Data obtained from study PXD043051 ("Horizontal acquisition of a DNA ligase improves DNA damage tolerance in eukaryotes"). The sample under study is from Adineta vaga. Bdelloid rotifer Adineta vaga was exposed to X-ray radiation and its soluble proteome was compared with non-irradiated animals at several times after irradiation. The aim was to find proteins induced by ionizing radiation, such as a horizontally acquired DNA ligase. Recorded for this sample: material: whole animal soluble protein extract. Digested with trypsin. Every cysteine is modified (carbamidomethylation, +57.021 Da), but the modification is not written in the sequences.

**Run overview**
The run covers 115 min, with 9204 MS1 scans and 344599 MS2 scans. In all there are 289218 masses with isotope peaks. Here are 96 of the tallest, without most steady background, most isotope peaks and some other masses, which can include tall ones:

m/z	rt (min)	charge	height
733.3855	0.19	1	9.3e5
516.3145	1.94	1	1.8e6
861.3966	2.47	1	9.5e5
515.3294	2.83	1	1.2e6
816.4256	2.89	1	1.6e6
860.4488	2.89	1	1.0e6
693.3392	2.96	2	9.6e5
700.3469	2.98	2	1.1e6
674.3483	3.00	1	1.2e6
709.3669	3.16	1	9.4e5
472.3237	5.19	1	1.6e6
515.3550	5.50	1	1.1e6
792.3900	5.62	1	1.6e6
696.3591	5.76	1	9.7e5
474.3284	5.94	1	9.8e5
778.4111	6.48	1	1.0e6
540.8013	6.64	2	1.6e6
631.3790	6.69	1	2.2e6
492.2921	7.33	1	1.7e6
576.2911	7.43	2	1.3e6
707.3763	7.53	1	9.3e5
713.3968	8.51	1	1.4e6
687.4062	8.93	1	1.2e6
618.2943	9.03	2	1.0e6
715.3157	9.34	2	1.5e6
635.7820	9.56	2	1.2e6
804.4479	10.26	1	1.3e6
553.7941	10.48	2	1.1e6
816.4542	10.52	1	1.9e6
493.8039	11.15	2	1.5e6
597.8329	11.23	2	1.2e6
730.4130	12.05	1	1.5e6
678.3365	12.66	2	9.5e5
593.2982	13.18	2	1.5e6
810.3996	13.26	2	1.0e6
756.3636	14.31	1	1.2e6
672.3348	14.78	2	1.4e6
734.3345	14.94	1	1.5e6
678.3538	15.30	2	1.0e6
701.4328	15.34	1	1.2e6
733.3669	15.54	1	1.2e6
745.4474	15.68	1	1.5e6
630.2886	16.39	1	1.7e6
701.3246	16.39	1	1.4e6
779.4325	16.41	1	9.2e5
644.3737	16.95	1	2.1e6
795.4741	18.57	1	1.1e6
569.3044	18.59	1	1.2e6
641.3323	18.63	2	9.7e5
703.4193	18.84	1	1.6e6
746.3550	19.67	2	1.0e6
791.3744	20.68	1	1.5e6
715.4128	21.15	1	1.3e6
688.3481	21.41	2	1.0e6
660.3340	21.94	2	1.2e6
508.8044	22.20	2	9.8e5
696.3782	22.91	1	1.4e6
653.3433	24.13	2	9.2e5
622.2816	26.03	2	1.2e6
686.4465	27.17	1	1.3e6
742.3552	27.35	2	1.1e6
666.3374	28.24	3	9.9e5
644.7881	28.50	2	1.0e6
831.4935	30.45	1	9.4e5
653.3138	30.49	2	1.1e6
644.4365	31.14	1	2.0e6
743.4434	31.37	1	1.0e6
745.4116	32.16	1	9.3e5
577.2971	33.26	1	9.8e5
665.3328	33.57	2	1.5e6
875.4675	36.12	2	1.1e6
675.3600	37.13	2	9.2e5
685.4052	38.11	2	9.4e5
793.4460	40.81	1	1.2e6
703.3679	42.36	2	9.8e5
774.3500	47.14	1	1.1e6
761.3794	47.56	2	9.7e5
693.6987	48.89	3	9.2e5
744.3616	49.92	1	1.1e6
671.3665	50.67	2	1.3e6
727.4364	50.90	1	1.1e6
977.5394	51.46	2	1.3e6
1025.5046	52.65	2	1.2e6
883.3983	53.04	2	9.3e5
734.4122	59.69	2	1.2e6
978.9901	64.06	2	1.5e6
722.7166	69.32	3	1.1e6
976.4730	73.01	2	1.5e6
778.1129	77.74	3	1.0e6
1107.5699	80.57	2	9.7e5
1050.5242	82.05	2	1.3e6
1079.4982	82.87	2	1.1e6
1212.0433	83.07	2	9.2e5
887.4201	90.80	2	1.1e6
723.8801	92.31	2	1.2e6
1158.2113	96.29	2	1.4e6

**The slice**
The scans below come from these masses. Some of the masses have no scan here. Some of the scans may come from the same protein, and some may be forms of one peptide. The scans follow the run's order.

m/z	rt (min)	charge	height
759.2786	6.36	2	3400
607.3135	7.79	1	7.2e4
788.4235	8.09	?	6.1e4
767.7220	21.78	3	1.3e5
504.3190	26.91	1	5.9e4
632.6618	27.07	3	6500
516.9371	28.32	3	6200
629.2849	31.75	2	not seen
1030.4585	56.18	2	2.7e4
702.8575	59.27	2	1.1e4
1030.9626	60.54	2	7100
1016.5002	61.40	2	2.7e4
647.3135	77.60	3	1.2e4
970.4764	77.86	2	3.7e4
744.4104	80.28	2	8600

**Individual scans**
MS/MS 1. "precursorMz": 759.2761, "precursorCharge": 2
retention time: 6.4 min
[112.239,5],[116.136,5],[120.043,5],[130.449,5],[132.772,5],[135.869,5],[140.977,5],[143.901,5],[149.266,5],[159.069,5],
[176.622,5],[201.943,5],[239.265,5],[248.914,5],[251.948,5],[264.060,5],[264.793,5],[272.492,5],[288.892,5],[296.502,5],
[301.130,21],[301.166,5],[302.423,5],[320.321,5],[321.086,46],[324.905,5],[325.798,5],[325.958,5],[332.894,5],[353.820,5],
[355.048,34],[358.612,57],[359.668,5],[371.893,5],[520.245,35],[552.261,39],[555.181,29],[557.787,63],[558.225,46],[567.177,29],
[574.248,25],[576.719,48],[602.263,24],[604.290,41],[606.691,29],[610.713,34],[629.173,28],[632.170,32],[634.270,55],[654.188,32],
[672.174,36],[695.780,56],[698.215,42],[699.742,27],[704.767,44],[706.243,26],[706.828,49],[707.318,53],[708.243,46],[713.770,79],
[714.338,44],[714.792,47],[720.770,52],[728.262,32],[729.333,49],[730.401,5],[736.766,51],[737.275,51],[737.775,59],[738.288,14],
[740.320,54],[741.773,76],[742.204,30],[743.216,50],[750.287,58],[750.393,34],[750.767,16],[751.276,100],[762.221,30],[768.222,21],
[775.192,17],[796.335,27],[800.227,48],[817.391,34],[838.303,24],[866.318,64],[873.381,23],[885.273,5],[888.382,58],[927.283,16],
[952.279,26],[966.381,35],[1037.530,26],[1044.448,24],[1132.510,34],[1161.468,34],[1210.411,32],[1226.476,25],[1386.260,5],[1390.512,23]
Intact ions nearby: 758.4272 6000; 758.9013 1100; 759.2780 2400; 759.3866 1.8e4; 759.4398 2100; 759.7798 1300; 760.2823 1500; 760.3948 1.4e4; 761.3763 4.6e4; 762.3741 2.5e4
What each peak is: no ion series assigned
Interpretation: unidentified

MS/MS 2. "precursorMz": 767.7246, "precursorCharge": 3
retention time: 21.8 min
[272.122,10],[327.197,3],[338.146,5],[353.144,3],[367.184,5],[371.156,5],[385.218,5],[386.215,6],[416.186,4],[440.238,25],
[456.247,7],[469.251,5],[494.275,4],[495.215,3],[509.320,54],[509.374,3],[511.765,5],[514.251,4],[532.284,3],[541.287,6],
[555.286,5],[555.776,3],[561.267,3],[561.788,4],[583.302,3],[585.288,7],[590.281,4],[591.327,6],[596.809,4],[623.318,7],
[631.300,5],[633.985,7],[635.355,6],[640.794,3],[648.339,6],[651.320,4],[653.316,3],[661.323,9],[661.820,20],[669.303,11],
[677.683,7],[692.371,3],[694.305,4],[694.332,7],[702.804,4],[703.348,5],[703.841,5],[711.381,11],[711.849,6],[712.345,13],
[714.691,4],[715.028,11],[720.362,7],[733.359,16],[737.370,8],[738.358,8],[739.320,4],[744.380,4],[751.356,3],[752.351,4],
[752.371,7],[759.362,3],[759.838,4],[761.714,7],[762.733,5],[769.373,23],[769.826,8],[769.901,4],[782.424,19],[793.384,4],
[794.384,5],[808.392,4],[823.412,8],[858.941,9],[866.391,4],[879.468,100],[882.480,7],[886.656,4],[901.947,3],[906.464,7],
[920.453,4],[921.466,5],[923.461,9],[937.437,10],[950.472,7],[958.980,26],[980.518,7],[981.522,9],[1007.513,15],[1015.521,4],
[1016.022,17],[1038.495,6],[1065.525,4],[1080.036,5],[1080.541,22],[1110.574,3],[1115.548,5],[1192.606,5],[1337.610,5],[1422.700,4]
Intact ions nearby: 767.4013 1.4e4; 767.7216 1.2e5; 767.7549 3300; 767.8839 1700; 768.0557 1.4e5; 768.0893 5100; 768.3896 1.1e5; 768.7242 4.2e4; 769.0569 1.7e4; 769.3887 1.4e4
What each peak is: no ion series assigned
Interpretation: unknown

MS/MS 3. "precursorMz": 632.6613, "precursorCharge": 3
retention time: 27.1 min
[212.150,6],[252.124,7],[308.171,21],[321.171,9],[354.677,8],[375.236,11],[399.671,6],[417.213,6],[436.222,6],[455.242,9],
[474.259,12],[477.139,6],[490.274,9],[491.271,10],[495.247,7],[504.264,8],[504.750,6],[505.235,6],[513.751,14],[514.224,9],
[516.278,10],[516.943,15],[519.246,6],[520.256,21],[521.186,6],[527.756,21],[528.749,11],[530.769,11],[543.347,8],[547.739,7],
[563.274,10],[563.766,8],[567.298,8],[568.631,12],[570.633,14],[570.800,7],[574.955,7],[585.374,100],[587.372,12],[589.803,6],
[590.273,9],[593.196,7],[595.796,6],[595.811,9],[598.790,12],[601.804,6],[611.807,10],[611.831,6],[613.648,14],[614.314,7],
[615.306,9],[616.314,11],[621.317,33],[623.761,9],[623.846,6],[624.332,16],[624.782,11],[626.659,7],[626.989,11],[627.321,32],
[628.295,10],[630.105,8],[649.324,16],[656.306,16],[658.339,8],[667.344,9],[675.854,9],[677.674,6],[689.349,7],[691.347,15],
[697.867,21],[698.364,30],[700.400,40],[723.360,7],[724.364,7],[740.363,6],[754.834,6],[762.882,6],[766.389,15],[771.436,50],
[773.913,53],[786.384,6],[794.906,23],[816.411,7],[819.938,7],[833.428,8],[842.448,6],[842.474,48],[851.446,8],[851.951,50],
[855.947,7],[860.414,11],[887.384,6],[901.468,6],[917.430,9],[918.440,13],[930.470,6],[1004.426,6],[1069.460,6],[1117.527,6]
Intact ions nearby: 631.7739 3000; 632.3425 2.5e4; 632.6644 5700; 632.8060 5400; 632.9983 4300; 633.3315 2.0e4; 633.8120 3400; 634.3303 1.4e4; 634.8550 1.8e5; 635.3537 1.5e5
What each peak is:
* 375.24 = y3 +VTR
* 585.37 = y5 +PI
* 700.40 = y6 +D
* 771.44 = y7 +A
* 842.47 = y8 +A
* 490.27 = y9++ +H
* 595.81 = y11++ +PN
* 624.33 = y12++ +G
* 697.87 = y13++ +F
* 766.39 = y14++ +H
* 794.91 = y15++ +G
* 851.45 = y16++ +L
* 308.17 = b3 +GHL
* 649.32 = b6 +GHF
* 917.43 = b9 +GPN
* 527.76 = b10++ +H
* 563.27 = b11++ +A
* 598.79 = b12++ +A
* 656.31 = b13++ +D
* 689.35 = y13-NH3++
* 786.38 = y15-NH3++
* 842.45 = y16-H2O++
* 519.25 = b10-NH3++
* 590.27 = b12-NH3++
* 626.66 = precursor-H2O+++
* 626.99 = precursor-NH3+++
* 455.24 = internal-LGHF
* 698.36 = y13++ 13C
Interpretation: GHLGHFGPNHAADPIVTR
Assignment confidence: 99%
Competing matches: nothing close
Protein: Nudix hydrolase domain-containing protein (EDS130_LOCUS17461, A0A814KJH7, Adineta ricciae)

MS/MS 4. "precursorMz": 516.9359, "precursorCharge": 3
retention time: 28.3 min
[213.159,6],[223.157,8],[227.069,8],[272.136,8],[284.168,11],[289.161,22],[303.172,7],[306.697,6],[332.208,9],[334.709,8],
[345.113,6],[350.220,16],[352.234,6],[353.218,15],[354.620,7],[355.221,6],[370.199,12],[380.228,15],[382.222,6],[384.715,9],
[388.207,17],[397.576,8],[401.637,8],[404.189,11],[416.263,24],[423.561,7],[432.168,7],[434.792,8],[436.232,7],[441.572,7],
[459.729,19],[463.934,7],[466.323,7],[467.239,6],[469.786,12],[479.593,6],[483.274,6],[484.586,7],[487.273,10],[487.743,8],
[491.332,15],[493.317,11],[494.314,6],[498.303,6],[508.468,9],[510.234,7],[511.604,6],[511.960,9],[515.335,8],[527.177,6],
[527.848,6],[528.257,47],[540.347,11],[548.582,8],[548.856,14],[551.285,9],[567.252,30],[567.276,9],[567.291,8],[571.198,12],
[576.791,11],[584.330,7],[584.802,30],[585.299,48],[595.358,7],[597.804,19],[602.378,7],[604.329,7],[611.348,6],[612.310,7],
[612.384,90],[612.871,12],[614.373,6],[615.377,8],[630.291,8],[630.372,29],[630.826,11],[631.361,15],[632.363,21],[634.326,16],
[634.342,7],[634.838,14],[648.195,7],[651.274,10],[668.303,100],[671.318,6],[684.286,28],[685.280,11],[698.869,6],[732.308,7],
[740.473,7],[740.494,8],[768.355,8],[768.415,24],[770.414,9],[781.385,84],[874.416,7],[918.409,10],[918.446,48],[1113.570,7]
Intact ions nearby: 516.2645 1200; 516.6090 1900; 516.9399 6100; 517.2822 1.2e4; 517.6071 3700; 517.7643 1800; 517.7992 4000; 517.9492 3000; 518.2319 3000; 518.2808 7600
What each peak is:
* 289.16 = y2 +NR
* 404.19 = y3 +D
* 567.25 = y4 +Y
* 668.30 = y5 +T
* 781.39 = y6 +L
* 918.45 = y7 +H
* 459.73 = y7++
* 528.26 = y8++ +H
* 584.80 = y9++ +L
* 634.33 = y10++ +V
* 631.36 = b6
* 768.42 = b7 +H
* 384.72 = b7++
* 630.83 = b11++
* 272.14 = y2-NH3
* 651.27 = y5-NH3
* 350.22 = internal-VLH
Interpretation: [Gln->pyro-Glu]-QGLVLHHLTYDNR
Assignment confidence: 80%
Competing matches: [Gln->pyro-Glu]-QGLVLHHITYDNR (15%)
Protein: Amine oxidase (EDS130_LOCUS7844, A0A813S0I9, Adineta ricciae)

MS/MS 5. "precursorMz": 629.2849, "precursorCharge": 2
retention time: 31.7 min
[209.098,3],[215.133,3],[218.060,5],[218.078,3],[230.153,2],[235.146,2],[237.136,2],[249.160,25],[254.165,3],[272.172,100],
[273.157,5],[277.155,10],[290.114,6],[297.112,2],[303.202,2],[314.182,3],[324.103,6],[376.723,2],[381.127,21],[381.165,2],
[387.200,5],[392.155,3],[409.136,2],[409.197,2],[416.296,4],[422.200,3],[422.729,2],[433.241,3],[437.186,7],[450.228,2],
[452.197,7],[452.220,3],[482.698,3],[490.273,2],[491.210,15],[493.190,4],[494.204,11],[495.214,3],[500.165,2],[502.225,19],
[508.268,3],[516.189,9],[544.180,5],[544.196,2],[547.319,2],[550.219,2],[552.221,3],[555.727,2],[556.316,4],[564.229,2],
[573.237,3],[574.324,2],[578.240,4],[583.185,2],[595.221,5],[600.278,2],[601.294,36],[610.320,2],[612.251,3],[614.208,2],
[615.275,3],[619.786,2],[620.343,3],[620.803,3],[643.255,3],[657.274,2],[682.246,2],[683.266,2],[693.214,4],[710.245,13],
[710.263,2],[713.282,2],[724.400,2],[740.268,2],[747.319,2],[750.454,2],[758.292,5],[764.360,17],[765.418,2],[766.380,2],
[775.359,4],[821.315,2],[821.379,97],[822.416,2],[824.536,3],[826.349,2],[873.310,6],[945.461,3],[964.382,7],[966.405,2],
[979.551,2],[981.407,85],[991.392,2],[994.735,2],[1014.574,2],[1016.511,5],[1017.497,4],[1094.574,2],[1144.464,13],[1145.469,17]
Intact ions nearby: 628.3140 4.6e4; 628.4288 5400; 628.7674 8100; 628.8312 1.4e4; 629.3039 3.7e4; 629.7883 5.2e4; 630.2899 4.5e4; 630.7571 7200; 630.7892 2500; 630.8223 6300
What each peak is:
* 272.17 = y2 +PR
* 387.20 = y3 +D
* 502.23 = y4 +D
* 601.29 = y5 +V
* 764.36 = y6 +Y
* 821.38 = y7 +G
* 981.41 = y8 +C
* 491.21 = y8++
* 1144.46 = y9 +Y
* 277.16 = b2 +IY
* 437.19 = b3 +C
* 494.20 = b4 +G
* 657.27 = b5 +Y
* 747.32 = y6-NH3
* 964.38 = y8-NH3
* 482.70 = y8-NH3++
* 564.23 = y9-NH3++
* 249.16 = a2
* 409.20 = a3
* 218.06 = internal-CG
* 324.10 = internal-YC
* 493.19 = internal-YVDD
* 1145.47 = y9 13C
Interpretation: IYCGYVDDPR
Assignment confidence: 99%
Competing matches: nothing close
Protein: Nudix hydrolase domain-containing protein (EDS130_LOCUS17461, A0A814KJH7, Adineta ricciae)

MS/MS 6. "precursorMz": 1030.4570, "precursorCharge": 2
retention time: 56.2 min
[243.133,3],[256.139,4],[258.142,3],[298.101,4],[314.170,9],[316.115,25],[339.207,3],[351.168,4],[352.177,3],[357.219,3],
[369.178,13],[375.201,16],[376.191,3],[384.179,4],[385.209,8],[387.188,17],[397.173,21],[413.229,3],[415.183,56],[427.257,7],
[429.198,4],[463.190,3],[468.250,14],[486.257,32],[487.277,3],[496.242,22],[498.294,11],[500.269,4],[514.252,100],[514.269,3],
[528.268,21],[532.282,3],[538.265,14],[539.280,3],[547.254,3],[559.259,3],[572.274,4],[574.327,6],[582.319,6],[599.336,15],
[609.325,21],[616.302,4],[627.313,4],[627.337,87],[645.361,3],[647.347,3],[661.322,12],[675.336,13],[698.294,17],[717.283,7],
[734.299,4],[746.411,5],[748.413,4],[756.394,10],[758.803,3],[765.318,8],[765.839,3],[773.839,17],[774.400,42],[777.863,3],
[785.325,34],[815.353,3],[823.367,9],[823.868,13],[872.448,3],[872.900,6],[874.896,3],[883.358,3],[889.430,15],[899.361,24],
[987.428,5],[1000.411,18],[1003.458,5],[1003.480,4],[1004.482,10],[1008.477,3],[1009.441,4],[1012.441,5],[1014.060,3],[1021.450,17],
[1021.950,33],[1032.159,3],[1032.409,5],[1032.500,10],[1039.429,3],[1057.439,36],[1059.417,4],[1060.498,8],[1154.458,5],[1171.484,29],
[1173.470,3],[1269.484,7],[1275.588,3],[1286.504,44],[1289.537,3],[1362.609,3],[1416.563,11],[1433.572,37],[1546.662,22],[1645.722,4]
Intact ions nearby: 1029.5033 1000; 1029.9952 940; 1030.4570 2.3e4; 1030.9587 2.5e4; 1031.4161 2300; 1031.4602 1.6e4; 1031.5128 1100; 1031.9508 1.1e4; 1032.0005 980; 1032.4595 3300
What each peak is:
* 375.20 = y3 +EAR
* 538.27 = y4 +Y
* 698.29 = y5 +C
* 785.33 = y6 +S
* 899.36 = y7 +N
* 1000.41 = y8 +T
* 1057.44 = y9 +G
* 1171.48 = y10 +N
* 1286.50 = y11 +D
* 1433.57 = y12 +F
* 717.28 = y12++
* 1546.66 = y13 +L
* 773.84 = y13++
* 1645.72 = y14 +V
* 823.37 = y14++
* 872.90 = y15++ +V
* 316.12 = b3 +EAD
* 415.18 = b4 +V
* 514.25 = b5 +V
* 627.34 = b6 +L
* 774.40 = b7 +F
* 889.43 = b8 +D
* 1003.48 = b9 +N
* 1060.50 = b10 +G
* 1275.59 = b12 +TN
* 1362.61 = b13 +S
* 1039.43 = y9-H2O
* 1154.46 = y10-NH3
* 1269.48 = y11-NH3
* 1416.56 = y12-NH3
* 765.32 = y13-NH3++
* 298.10 = b3-H2O
* 397.17 = b4-H2O
* 496.24 = b5-H2O
* 609.33 = b6-H2O
* 756.39 = b7-H2O
* 387.19 = a4
* 486.26 = a5
* 599.34 = a6
* 746.41 = a7
* 1032.50 = a10
* 1021.45 = precursor-H2O++
* 1021.95 = precursor-NH3++
* 314.17 = internal-DVV
* 385.21 = internal-ADVV
* 427.26 = internal-DVVL
* 823.87 = y14++ 13C
Interpretation: EADVVLFDNGTNSCYEAR
Assignment confidence: 99%
Competing matches: nothing close
Protein: Amine oxidase (EDS130_LOCUS7844, A0A813S0I9, Adineta ricciae)

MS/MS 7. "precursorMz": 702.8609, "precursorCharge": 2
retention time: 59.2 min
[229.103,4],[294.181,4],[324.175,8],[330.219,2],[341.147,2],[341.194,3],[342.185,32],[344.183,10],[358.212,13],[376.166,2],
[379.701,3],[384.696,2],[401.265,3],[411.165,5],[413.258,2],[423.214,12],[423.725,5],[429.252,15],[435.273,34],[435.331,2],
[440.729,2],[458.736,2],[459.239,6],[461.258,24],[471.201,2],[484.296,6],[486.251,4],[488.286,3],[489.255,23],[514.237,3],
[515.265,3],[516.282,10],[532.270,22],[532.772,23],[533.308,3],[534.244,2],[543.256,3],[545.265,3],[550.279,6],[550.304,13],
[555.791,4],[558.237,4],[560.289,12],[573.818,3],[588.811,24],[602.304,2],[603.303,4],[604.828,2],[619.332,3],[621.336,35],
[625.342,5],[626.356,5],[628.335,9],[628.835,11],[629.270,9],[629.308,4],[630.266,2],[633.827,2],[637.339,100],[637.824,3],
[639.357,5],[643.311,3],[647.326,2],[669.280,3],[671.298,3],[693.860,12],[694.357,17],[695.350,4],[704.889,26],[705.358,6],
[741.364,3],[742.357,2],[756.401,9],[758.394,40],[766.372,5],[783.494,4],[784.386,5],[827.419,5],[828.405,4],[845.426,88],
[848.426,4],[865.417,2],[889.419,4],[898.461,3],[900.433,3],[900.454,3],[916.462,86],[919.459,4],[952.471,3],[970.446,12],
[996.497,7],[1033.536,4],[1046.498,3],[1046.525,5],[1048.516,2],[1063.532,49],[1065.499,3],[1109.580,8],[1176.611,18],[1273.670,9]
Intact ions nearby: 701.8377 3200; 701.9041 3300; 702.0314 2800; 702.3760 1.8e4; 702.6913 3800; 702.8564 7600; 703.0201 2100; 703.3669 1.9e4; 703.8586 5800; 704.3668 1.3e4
What each peak is:
* 435.27 = y3 +FLR
* 550.30 = y4 +D
* 621.34 = y5 +A
* 758.39 = y6 +H
* 379.70 = y6++
* 845.43 = y7 +S
* 423.21 = y7++
* 916.46 = y8 +A
* 458.74 = y8++
* 1063.53 = y9 +F
* 532.27 = y9++
* 1176.61 = y10 +L
* 588.81 = y10++
* 1273.67 = y11 +P
* 637.34 = y11++
* 229.10 = b2 +MP
* 342.19 = b3 +L
* 489.26 = b4 +F
* 560.29 = b5 +A
* 647.33 = b6 +S
* 784.39 = b7 +H
* 970.45 = b9 +AD
* 741.36 = y6-NH3
* 827.42 = y7-H2O
* 828.41 = y7-NH3
* 898.46 = y8-H2O
* 1046.50 = y9-NH3
* 628.34 = y11-H2O++
* 324.18 = b3-H2O
* 629.31 = b6-H2O
* 766.37 = b7-H2O
* 461.26 = a4
* 619.33 = a6
* 693.86 = precursor-H2O++
* 358.21 = internal-PLF
* 411.17 = internal-SHAD
* 429.25 = internal-PLFA
* 471.20 = internal-HADF
* 516.28 = internal-PLFAS
* 532.77 = y9++ 13C
* 628.84 = y11-H2O++ 13C
* 694.36 = precursor-H2O++ 13C
Interpretation: MPLFASHADFLR
Assignment confidence: 99%
Competing matches: nothing close
Protein: Nudix hydrolase domain-containing protein (EDS130_LOCUS17461, A0A814KJH7, Adineta ricciae)

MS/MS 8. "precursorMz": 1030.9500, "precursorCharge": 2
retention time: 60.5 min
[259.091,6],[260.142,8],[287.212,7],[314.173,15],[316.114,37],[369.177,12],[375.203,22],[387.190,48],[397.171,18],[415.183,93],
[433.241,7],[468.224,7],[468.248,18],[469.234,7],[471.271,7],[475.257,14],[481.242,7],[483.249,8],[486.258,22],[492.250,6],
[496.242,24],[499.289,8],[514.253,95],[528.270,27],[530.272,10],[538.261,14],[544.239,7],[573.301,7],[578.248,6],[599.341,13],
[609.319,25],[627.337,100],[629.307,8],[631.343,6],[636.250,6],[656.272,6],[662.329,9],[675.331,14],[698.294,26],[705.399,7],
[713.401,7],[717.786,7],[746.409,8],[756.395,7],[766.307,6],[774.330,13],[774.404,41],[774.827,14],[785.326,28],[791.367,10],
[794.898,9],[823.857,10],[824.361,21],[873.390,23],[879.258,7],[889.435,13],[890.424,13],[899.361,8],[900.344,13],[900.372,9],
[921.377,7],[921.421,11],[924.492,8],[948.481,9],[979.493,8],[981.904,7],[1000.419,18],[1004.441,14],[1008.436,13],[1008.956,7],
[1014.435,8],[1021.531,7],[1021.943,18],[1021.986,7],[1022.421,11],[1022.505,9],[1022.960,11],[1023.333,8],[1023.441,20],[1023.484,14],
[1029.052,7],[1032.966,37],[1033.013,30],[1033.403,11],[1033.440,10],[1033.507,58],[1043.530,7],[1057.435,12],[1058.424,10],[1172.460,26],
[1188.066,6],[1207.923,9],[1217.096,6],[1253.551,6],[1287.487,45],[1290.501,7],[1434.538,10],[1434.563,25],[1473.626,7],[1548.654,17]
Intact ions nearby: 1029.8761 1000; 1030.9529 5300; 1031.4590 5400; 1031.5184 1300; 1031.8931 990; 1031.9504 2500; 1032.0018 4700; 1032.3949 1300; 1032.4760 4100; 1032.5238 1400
Relative to scan 6, this peptide measures about 0.99 Da heavier. Shared peaks include scan 6's b8, y3, y4, y5, y6, y7, y8 and y9. Moved by the same mass, divided by the ion's charge: scan 6's y10 to 1172.46, y11 to 1287.49, y12 to 1434.56, y12++ to 717.79, y13++ to 774.33.
What each peak is:
* 375.20 = y3 +EAR
* 538.26 = y4 +Y
* 698.29 = y5 +C
* 785.33 = y6 +S
* 899.36 = y7 +N
* 1000.42 = y8 +T
* 1057.44 = y9 +G
* 1172.46 = y10 +N[Deamidated]
* 1287.49 = y11 +D
* 1434.56 = y12 +F
* 717.79 = y12++
* 774.33 = y13++ +L
* 823.86 = y14++ +V
* 873.39 = y15++ +V
* 316.11 = b3 +EAD
* 415.18 = b4 +V
* 514.25 = b5 +V
* 627.34 = b6 +L
* 774.40 = b7 +F
* 889.44 = b8 +D
* 1004.44 = b9 +N[Deamidated]
* 397.17 = b4-H2O
* 496.24 = b5-H2O
* 609.32 = b6-H2O
* 756.40 = b7-H2O
* 387.19 = a4
* 486.26 = a5
* 599.34 = a6
* 746.41 = a7
* 1021.94 = precursor-H2O++
* 1022.42 = precursor-NH3++
* 314.17 = internal-DVV
* 475.26 = internal-VLFD
* 774.83 = y13++ 13C
Interpretation: EADVVLFDN[Deamidated]GTNSCYEAR
Assignment confidence: 95%
Competing matches: nothing close
Protein: Amine oxidase (EDS130_LOCUS7844, A0A813S0I9, Adineta ricciae)

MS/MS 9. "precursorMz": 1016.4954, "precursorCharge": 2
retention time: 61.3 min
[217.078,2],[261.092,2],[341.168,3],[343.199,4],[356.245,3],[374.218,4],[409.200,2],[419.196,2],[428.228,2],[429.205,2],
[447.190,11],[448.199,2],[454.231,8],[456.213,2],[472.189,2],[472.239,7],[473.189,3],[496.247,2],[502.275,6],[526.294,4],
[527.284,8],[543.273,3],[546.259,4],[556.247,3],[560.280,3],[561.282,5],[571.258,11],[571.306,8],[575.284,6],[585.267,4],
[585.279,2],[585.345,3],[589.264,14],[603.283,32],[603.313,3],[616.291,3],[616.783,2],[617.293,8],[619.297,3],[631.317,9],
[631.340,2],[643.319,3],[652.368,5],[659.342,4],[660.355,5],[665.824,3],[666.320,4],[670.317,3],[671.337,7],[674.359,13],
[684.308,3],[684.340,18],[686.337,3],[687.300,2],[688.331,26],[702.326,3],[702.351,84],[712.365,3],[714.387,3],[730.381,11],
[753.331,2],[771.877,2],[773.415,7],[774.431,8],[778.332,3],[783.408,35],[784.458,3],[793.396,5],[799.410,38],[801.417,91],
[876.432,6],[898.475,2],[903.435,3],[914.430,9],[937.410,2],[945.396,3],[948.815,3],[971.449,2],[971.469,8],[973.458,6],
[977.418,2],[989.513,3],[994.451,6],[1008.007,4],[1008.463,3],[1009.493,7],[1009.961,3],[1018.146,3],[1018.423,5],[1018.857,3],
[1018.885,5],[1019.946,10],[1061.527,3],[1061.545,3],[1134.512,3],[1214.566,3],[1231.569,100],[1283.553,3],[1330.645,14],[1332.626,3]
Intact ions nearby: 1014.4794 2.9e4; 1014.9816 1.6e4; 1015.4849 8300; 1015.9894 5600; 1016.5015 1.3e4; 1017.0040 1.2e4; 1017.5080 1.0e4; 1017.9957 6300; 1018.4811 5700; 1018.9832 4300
What each peak is:
* 374.22 = y3 +QAR
* 502.28 = y4 +Q
* 631.32 = y5 +E
* 799.41 = y7 +PA
* 914.43 = y8 +D
* 971.45 = y9 +G
* 1134.51 = y10 +Y
* 1231.57 = y11 +P
* 616.29 = y11++
* 665.82 = y12++ +V
* 343.20 = b4
* 472.24 = b5 +E
* 603.28 = b6 +M
* 702.35 = b7 +V
* 801.42 = b8 +V
* 898.48 = b9 +P
* 1061.53 = b10 +Y
* 1330.65 = b13 +GDP
* 1214.57 = y11-NH3
* 771.88 = y14-H2O++
* 454.23 = b5-H2O
* 585.27 = b6-H2O
* 684.34 = b7-H2O
* 783.41 = b8-H2O
* 575.28 = a6
* 674.36 = a7
* 261.09 = internal-EM
* 447.19 = internal-SEMV
* 666.32 = y12++ 13C
Interpretation: AALSEMVVPYGDPAEQQAR
Assignment confidence: 99%
Competing matches: nothing close
Protein: Amine oxidase (EDS130_LOCUS7844, A0A813S0I9, Adineta ricciae)

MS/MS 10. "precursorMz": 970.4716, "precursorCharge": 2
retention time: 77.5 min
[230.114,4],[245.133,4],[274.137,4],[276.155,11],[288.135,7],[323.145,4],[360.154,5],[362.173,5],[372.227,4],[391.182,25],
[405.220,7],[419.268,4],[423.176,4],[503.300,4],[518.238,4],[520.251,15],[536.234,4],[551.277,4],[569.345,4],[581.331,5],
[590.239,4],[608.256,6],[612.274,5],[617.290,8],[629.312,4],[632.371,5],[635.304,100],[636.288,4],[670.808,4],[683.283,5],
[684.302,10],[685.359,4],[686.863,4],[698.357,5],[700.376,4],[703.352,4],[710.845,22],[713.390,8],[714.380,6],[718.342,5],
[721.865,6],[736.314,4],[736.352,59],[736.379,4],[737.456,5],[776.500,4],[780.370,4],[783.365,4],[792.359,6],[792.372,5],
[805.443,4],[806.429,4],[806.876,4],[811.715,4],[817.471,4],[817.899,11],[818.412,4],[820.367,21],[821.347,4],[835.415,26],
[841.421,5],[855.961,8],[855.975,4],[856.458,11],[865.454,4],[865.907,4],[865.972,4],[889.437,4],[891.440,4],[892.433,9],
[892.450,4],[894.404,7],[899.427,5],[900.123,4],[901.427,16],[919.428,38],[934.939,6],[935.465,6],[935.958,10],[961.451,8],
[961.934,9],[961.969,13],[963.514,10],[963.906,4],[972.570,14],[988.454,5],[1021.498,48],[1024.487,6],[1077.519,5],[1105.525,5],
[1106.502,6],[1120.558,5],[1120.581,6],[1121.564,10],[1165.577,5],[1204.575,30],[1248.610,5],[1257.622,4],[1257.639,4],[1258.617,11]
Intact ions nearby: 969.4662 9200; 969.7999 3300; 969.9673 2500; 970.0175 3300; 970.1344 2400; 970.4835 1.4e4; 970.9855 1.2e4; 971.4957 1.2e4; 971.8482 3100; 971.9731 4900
What each peak is:
* 276.16 = y2 +EK
* 391.18 = y3 +D
* 635.30 = y5 +PF
* 736.35 = y6 +T
* 835.42 = y7 +V
* 1021.50 = y8 +W
* 1120.56 = y9 +V
* 1257.62 = y10 +H
* 629.31 = y10++
* 710.85 = y11++ +Y
* 817.90 = y13++ +VD
* 891.44 = y14++ +F
* 934.94 = y15++ +S
* 405.22 = b4
* 820.37 = b7 +DYH
* 919.43 = b8 +V
* 1105.53 = b9 +W
* 1204.58 = b10 +V
* 617.29 = y5-H2O
* 718.34 = y6-H2O
* 288.14 = b3-H2O
* 901.43 = b8-H2O
* 792.37 = a7
* 1077.52 = a9
* 961.45 = precursor-H2O++
* 961.97 = precursor-NH3++
* 360.15 = internal-PFD
* 362.17 = internal-FVD
Interpretation: ASFVDYHVWVTPFDEK
Assignment confidence: 99%
Competing matches: nothing close
Protein: Amine oxidase (EDS130_LOCUS7844, A0A813S0I9, Adineta ricciae)

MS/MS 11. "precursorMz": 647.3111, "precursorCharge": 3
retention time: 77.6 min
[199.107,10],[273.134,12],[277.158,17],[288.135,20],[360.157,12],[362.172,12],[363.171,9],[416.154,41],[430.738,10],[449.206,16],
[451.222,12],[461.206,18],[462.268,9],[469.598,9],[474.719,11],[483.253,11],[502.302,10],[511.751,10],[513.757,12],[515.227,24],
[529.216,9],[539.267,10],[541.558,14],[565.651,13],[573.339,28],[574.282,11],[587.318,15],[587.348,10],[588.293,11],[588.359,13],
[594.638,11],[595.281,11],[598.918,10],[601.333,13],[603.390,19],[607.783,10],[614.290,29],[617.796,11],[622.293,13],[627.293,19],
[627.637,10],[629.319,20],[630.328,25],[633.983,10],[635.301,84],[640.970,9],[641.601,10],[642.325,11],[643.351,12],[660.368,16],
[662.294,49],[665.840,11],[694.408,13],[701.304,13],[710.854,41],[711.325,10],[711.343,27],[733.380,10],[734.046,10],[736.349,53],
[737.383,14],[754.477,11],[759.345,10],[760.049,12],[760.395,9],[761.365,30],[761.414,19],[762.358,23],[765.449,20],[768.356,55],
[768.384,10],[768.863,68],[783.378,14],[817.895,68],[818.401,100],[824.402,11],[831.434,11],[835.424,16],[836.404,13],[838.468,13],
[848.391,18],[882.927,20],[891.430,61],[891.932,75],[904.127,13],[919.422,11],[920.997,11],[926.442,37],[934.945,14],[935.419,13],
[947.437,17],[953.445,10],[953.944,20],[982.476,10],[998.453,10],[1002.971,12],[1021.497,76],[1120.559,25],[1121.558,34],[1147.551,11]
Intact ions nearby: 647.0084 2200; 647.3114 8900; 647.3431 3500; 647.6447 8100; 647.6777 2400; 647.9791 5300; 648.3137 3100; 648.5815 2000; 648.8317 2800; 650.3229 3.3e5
The same neutral mass as scan 10, in a different charge state and at about the same time. Recurring here: scan 10's y7, y8, y9, y10++, y11++, y13++, y14++ and y15++.
What each peak is:
* 635.30 = y5
* 736.35 = y6 +T
* 835.42 = y7 +V
* 1021.50 = y8 +W
* 1120.56 = y9 +V
* 629.32 = y10++ +H
* 710.85 = y11++ +Y
* 768.36 = y12++ +D
* 817.90 = y13++ +V
* 891.43 = y14++ +F
* 934.95 = y15++ +S
* 919.42 = b8
* 818.40 = y7-NH3
* 759.35 = y12-H2O++
* 882.93 = y14-NH3++
* 926.44 = y15-NH3++
* 288.14 = b3-H2O
* 451.22 = b8-H2O++
* 360.16 = internal-PFD
* 362.17 = internal-FVD
* 416.15 = internal-DYH
* 449.21 = internal-SFVD
* 515.23 = internal-VDYH
* 768.86 = y12++ 13C
* 891.93 = y14++ 13C
* 1121.56 = y9 13C
Interpretation: ASFVDYHVWVTPFDEK
Assignment confidence: 99%
Competing matches: nothing close
Protein: Amine oxidase (EDS130_LOCUS7844, A0A813S0I9, Adineta ricciae)

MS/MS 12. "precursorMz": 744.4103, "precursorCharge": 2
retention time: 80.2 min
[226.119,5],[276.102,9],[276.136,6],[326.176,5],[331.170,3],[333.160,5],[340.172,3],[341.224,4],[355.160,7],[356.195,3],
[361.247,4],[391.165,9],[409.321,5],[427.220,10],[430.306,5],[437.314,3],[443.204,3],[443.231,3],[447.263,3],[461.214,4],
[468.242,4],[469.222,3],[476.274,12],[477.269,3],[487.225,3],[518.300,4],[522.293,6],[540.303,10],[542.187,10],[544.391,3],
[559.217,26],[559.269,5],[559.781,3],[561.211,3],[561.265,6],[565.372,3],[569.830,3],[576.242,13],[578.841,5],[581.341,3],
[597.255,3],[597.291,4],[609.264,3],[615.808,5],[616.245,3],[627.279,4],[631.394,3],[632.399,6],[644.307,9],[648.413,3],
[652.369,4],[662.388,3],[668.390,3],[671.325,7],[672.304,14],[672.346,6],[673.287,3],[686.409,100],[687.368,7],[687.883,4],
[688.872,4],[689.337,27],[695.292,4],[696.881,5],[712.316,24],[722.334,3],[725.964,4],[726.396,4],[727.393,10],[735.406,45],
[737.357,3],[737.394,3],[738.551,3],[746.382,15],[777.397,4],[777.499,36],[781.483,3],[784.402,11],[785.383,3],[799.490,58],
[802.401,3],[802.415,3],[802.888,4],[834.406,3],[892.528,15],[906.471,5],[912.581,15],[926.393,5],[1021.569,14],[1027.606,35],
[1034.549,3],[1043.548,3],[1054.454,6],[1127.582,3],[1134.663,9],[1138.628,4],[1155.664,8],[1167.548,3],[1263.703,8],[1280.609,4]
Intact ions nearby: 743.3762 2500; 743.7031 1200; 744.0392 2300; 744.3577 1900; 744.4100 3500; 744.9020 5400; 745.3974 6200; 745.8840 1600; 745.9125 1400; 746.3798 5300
What each peak is:
* 476.27 = y4
* 686.41 = y6 +IP
* 799.49 = y7 +L
* 912.58 = y8 +L
* 576.24 = b5
* 689.34 = b6 +L
* 802.42 = b7 +L
* 668.39 = y6-H2O
* 781.48 = y7-H2O
* 559.22 = b5-NH3
* 671.33 = b6-H2O
* 672.30 = b6-NH3
* 784.40 = b7-H2O
* 785.38 = b7-NH3
* 735.41 = precursor-H2O++
* 333.16 = internal-FGQ
* 427.22 = internal-PETV
* 437.31 = internal-LLIP
Interpretation: NFGQELLIPETVK
Assignment confidence: 90%
Competing matches: nothing close
Protein: Uncharacterized protein (VCS650_LOCUS22645, A0A814SL88, Adineta steineri)

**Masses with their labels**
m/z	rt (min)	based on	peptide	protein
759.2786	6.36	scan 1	unknown	-
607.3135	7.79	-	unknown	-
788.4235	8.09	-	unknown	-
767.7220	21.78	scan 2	unknown	-
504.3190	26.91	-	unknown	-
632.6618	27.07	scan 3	GHLGHFGPNHAADPIVTR	Nudix hydrolase domain-containing protein (A0A814KJH7)
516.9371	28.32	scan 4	[Gln->pyro-Glu]-QGLVLHHLTYDNR (I or L uncertain)	Amine oxidase (A0A813S0I9)
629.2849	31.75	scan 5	IYCGYVDDPR	Nudix hydrolase domain-containing protein (A0A814KJH7)
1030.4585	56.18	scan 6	EADVVLFDNGTNSCYEAR	Amine oxidase (A0A813S0I9)
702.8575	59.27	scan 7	MPLFASHADFLR	Nudix hydrolase domain-containing protein (A0A814KJH7)
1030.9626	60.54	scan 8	EADVVLFDN[Deamidated]GTNSCYEAR	Amine oxidase (A0A813S0I9)
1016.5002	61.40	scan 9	AALSEMVVPYGDPAEQQAR	Amine oxidase (A0A813S0I9)
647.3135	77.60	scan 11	ASFVDYHVWVTPFDEK	Amine oxidase (A0A813S0I9)
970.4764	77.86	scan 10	ASFVDYHVWVTPFDEK	Amine oxidase (A0A813S0I9)
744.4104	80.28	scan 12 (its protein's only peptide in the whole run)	NFGQELLIPETVK	Uncharacterized protein (A0A814SL88) (rests on one peptide)

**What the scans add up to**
- Scans 3, 5 and 7: 3 peptides of Nudix hydrolase domain-containing protein (EDS130_LOCUS17461, A0A814KJH7, Adineta ricciae). These scans cover residues 174-191, 278-287 and 332-343 of its 353 residues.
- Scans 4, 6, 8, 9, 10 and 11: 4 peptides of Amine oxidase (EDS130_LOCUS7844, A0A813S0I9, Adineta ricciae). These scans cover residues 72-89, 264-276, 282-300 and 543-558 of its 648 residues.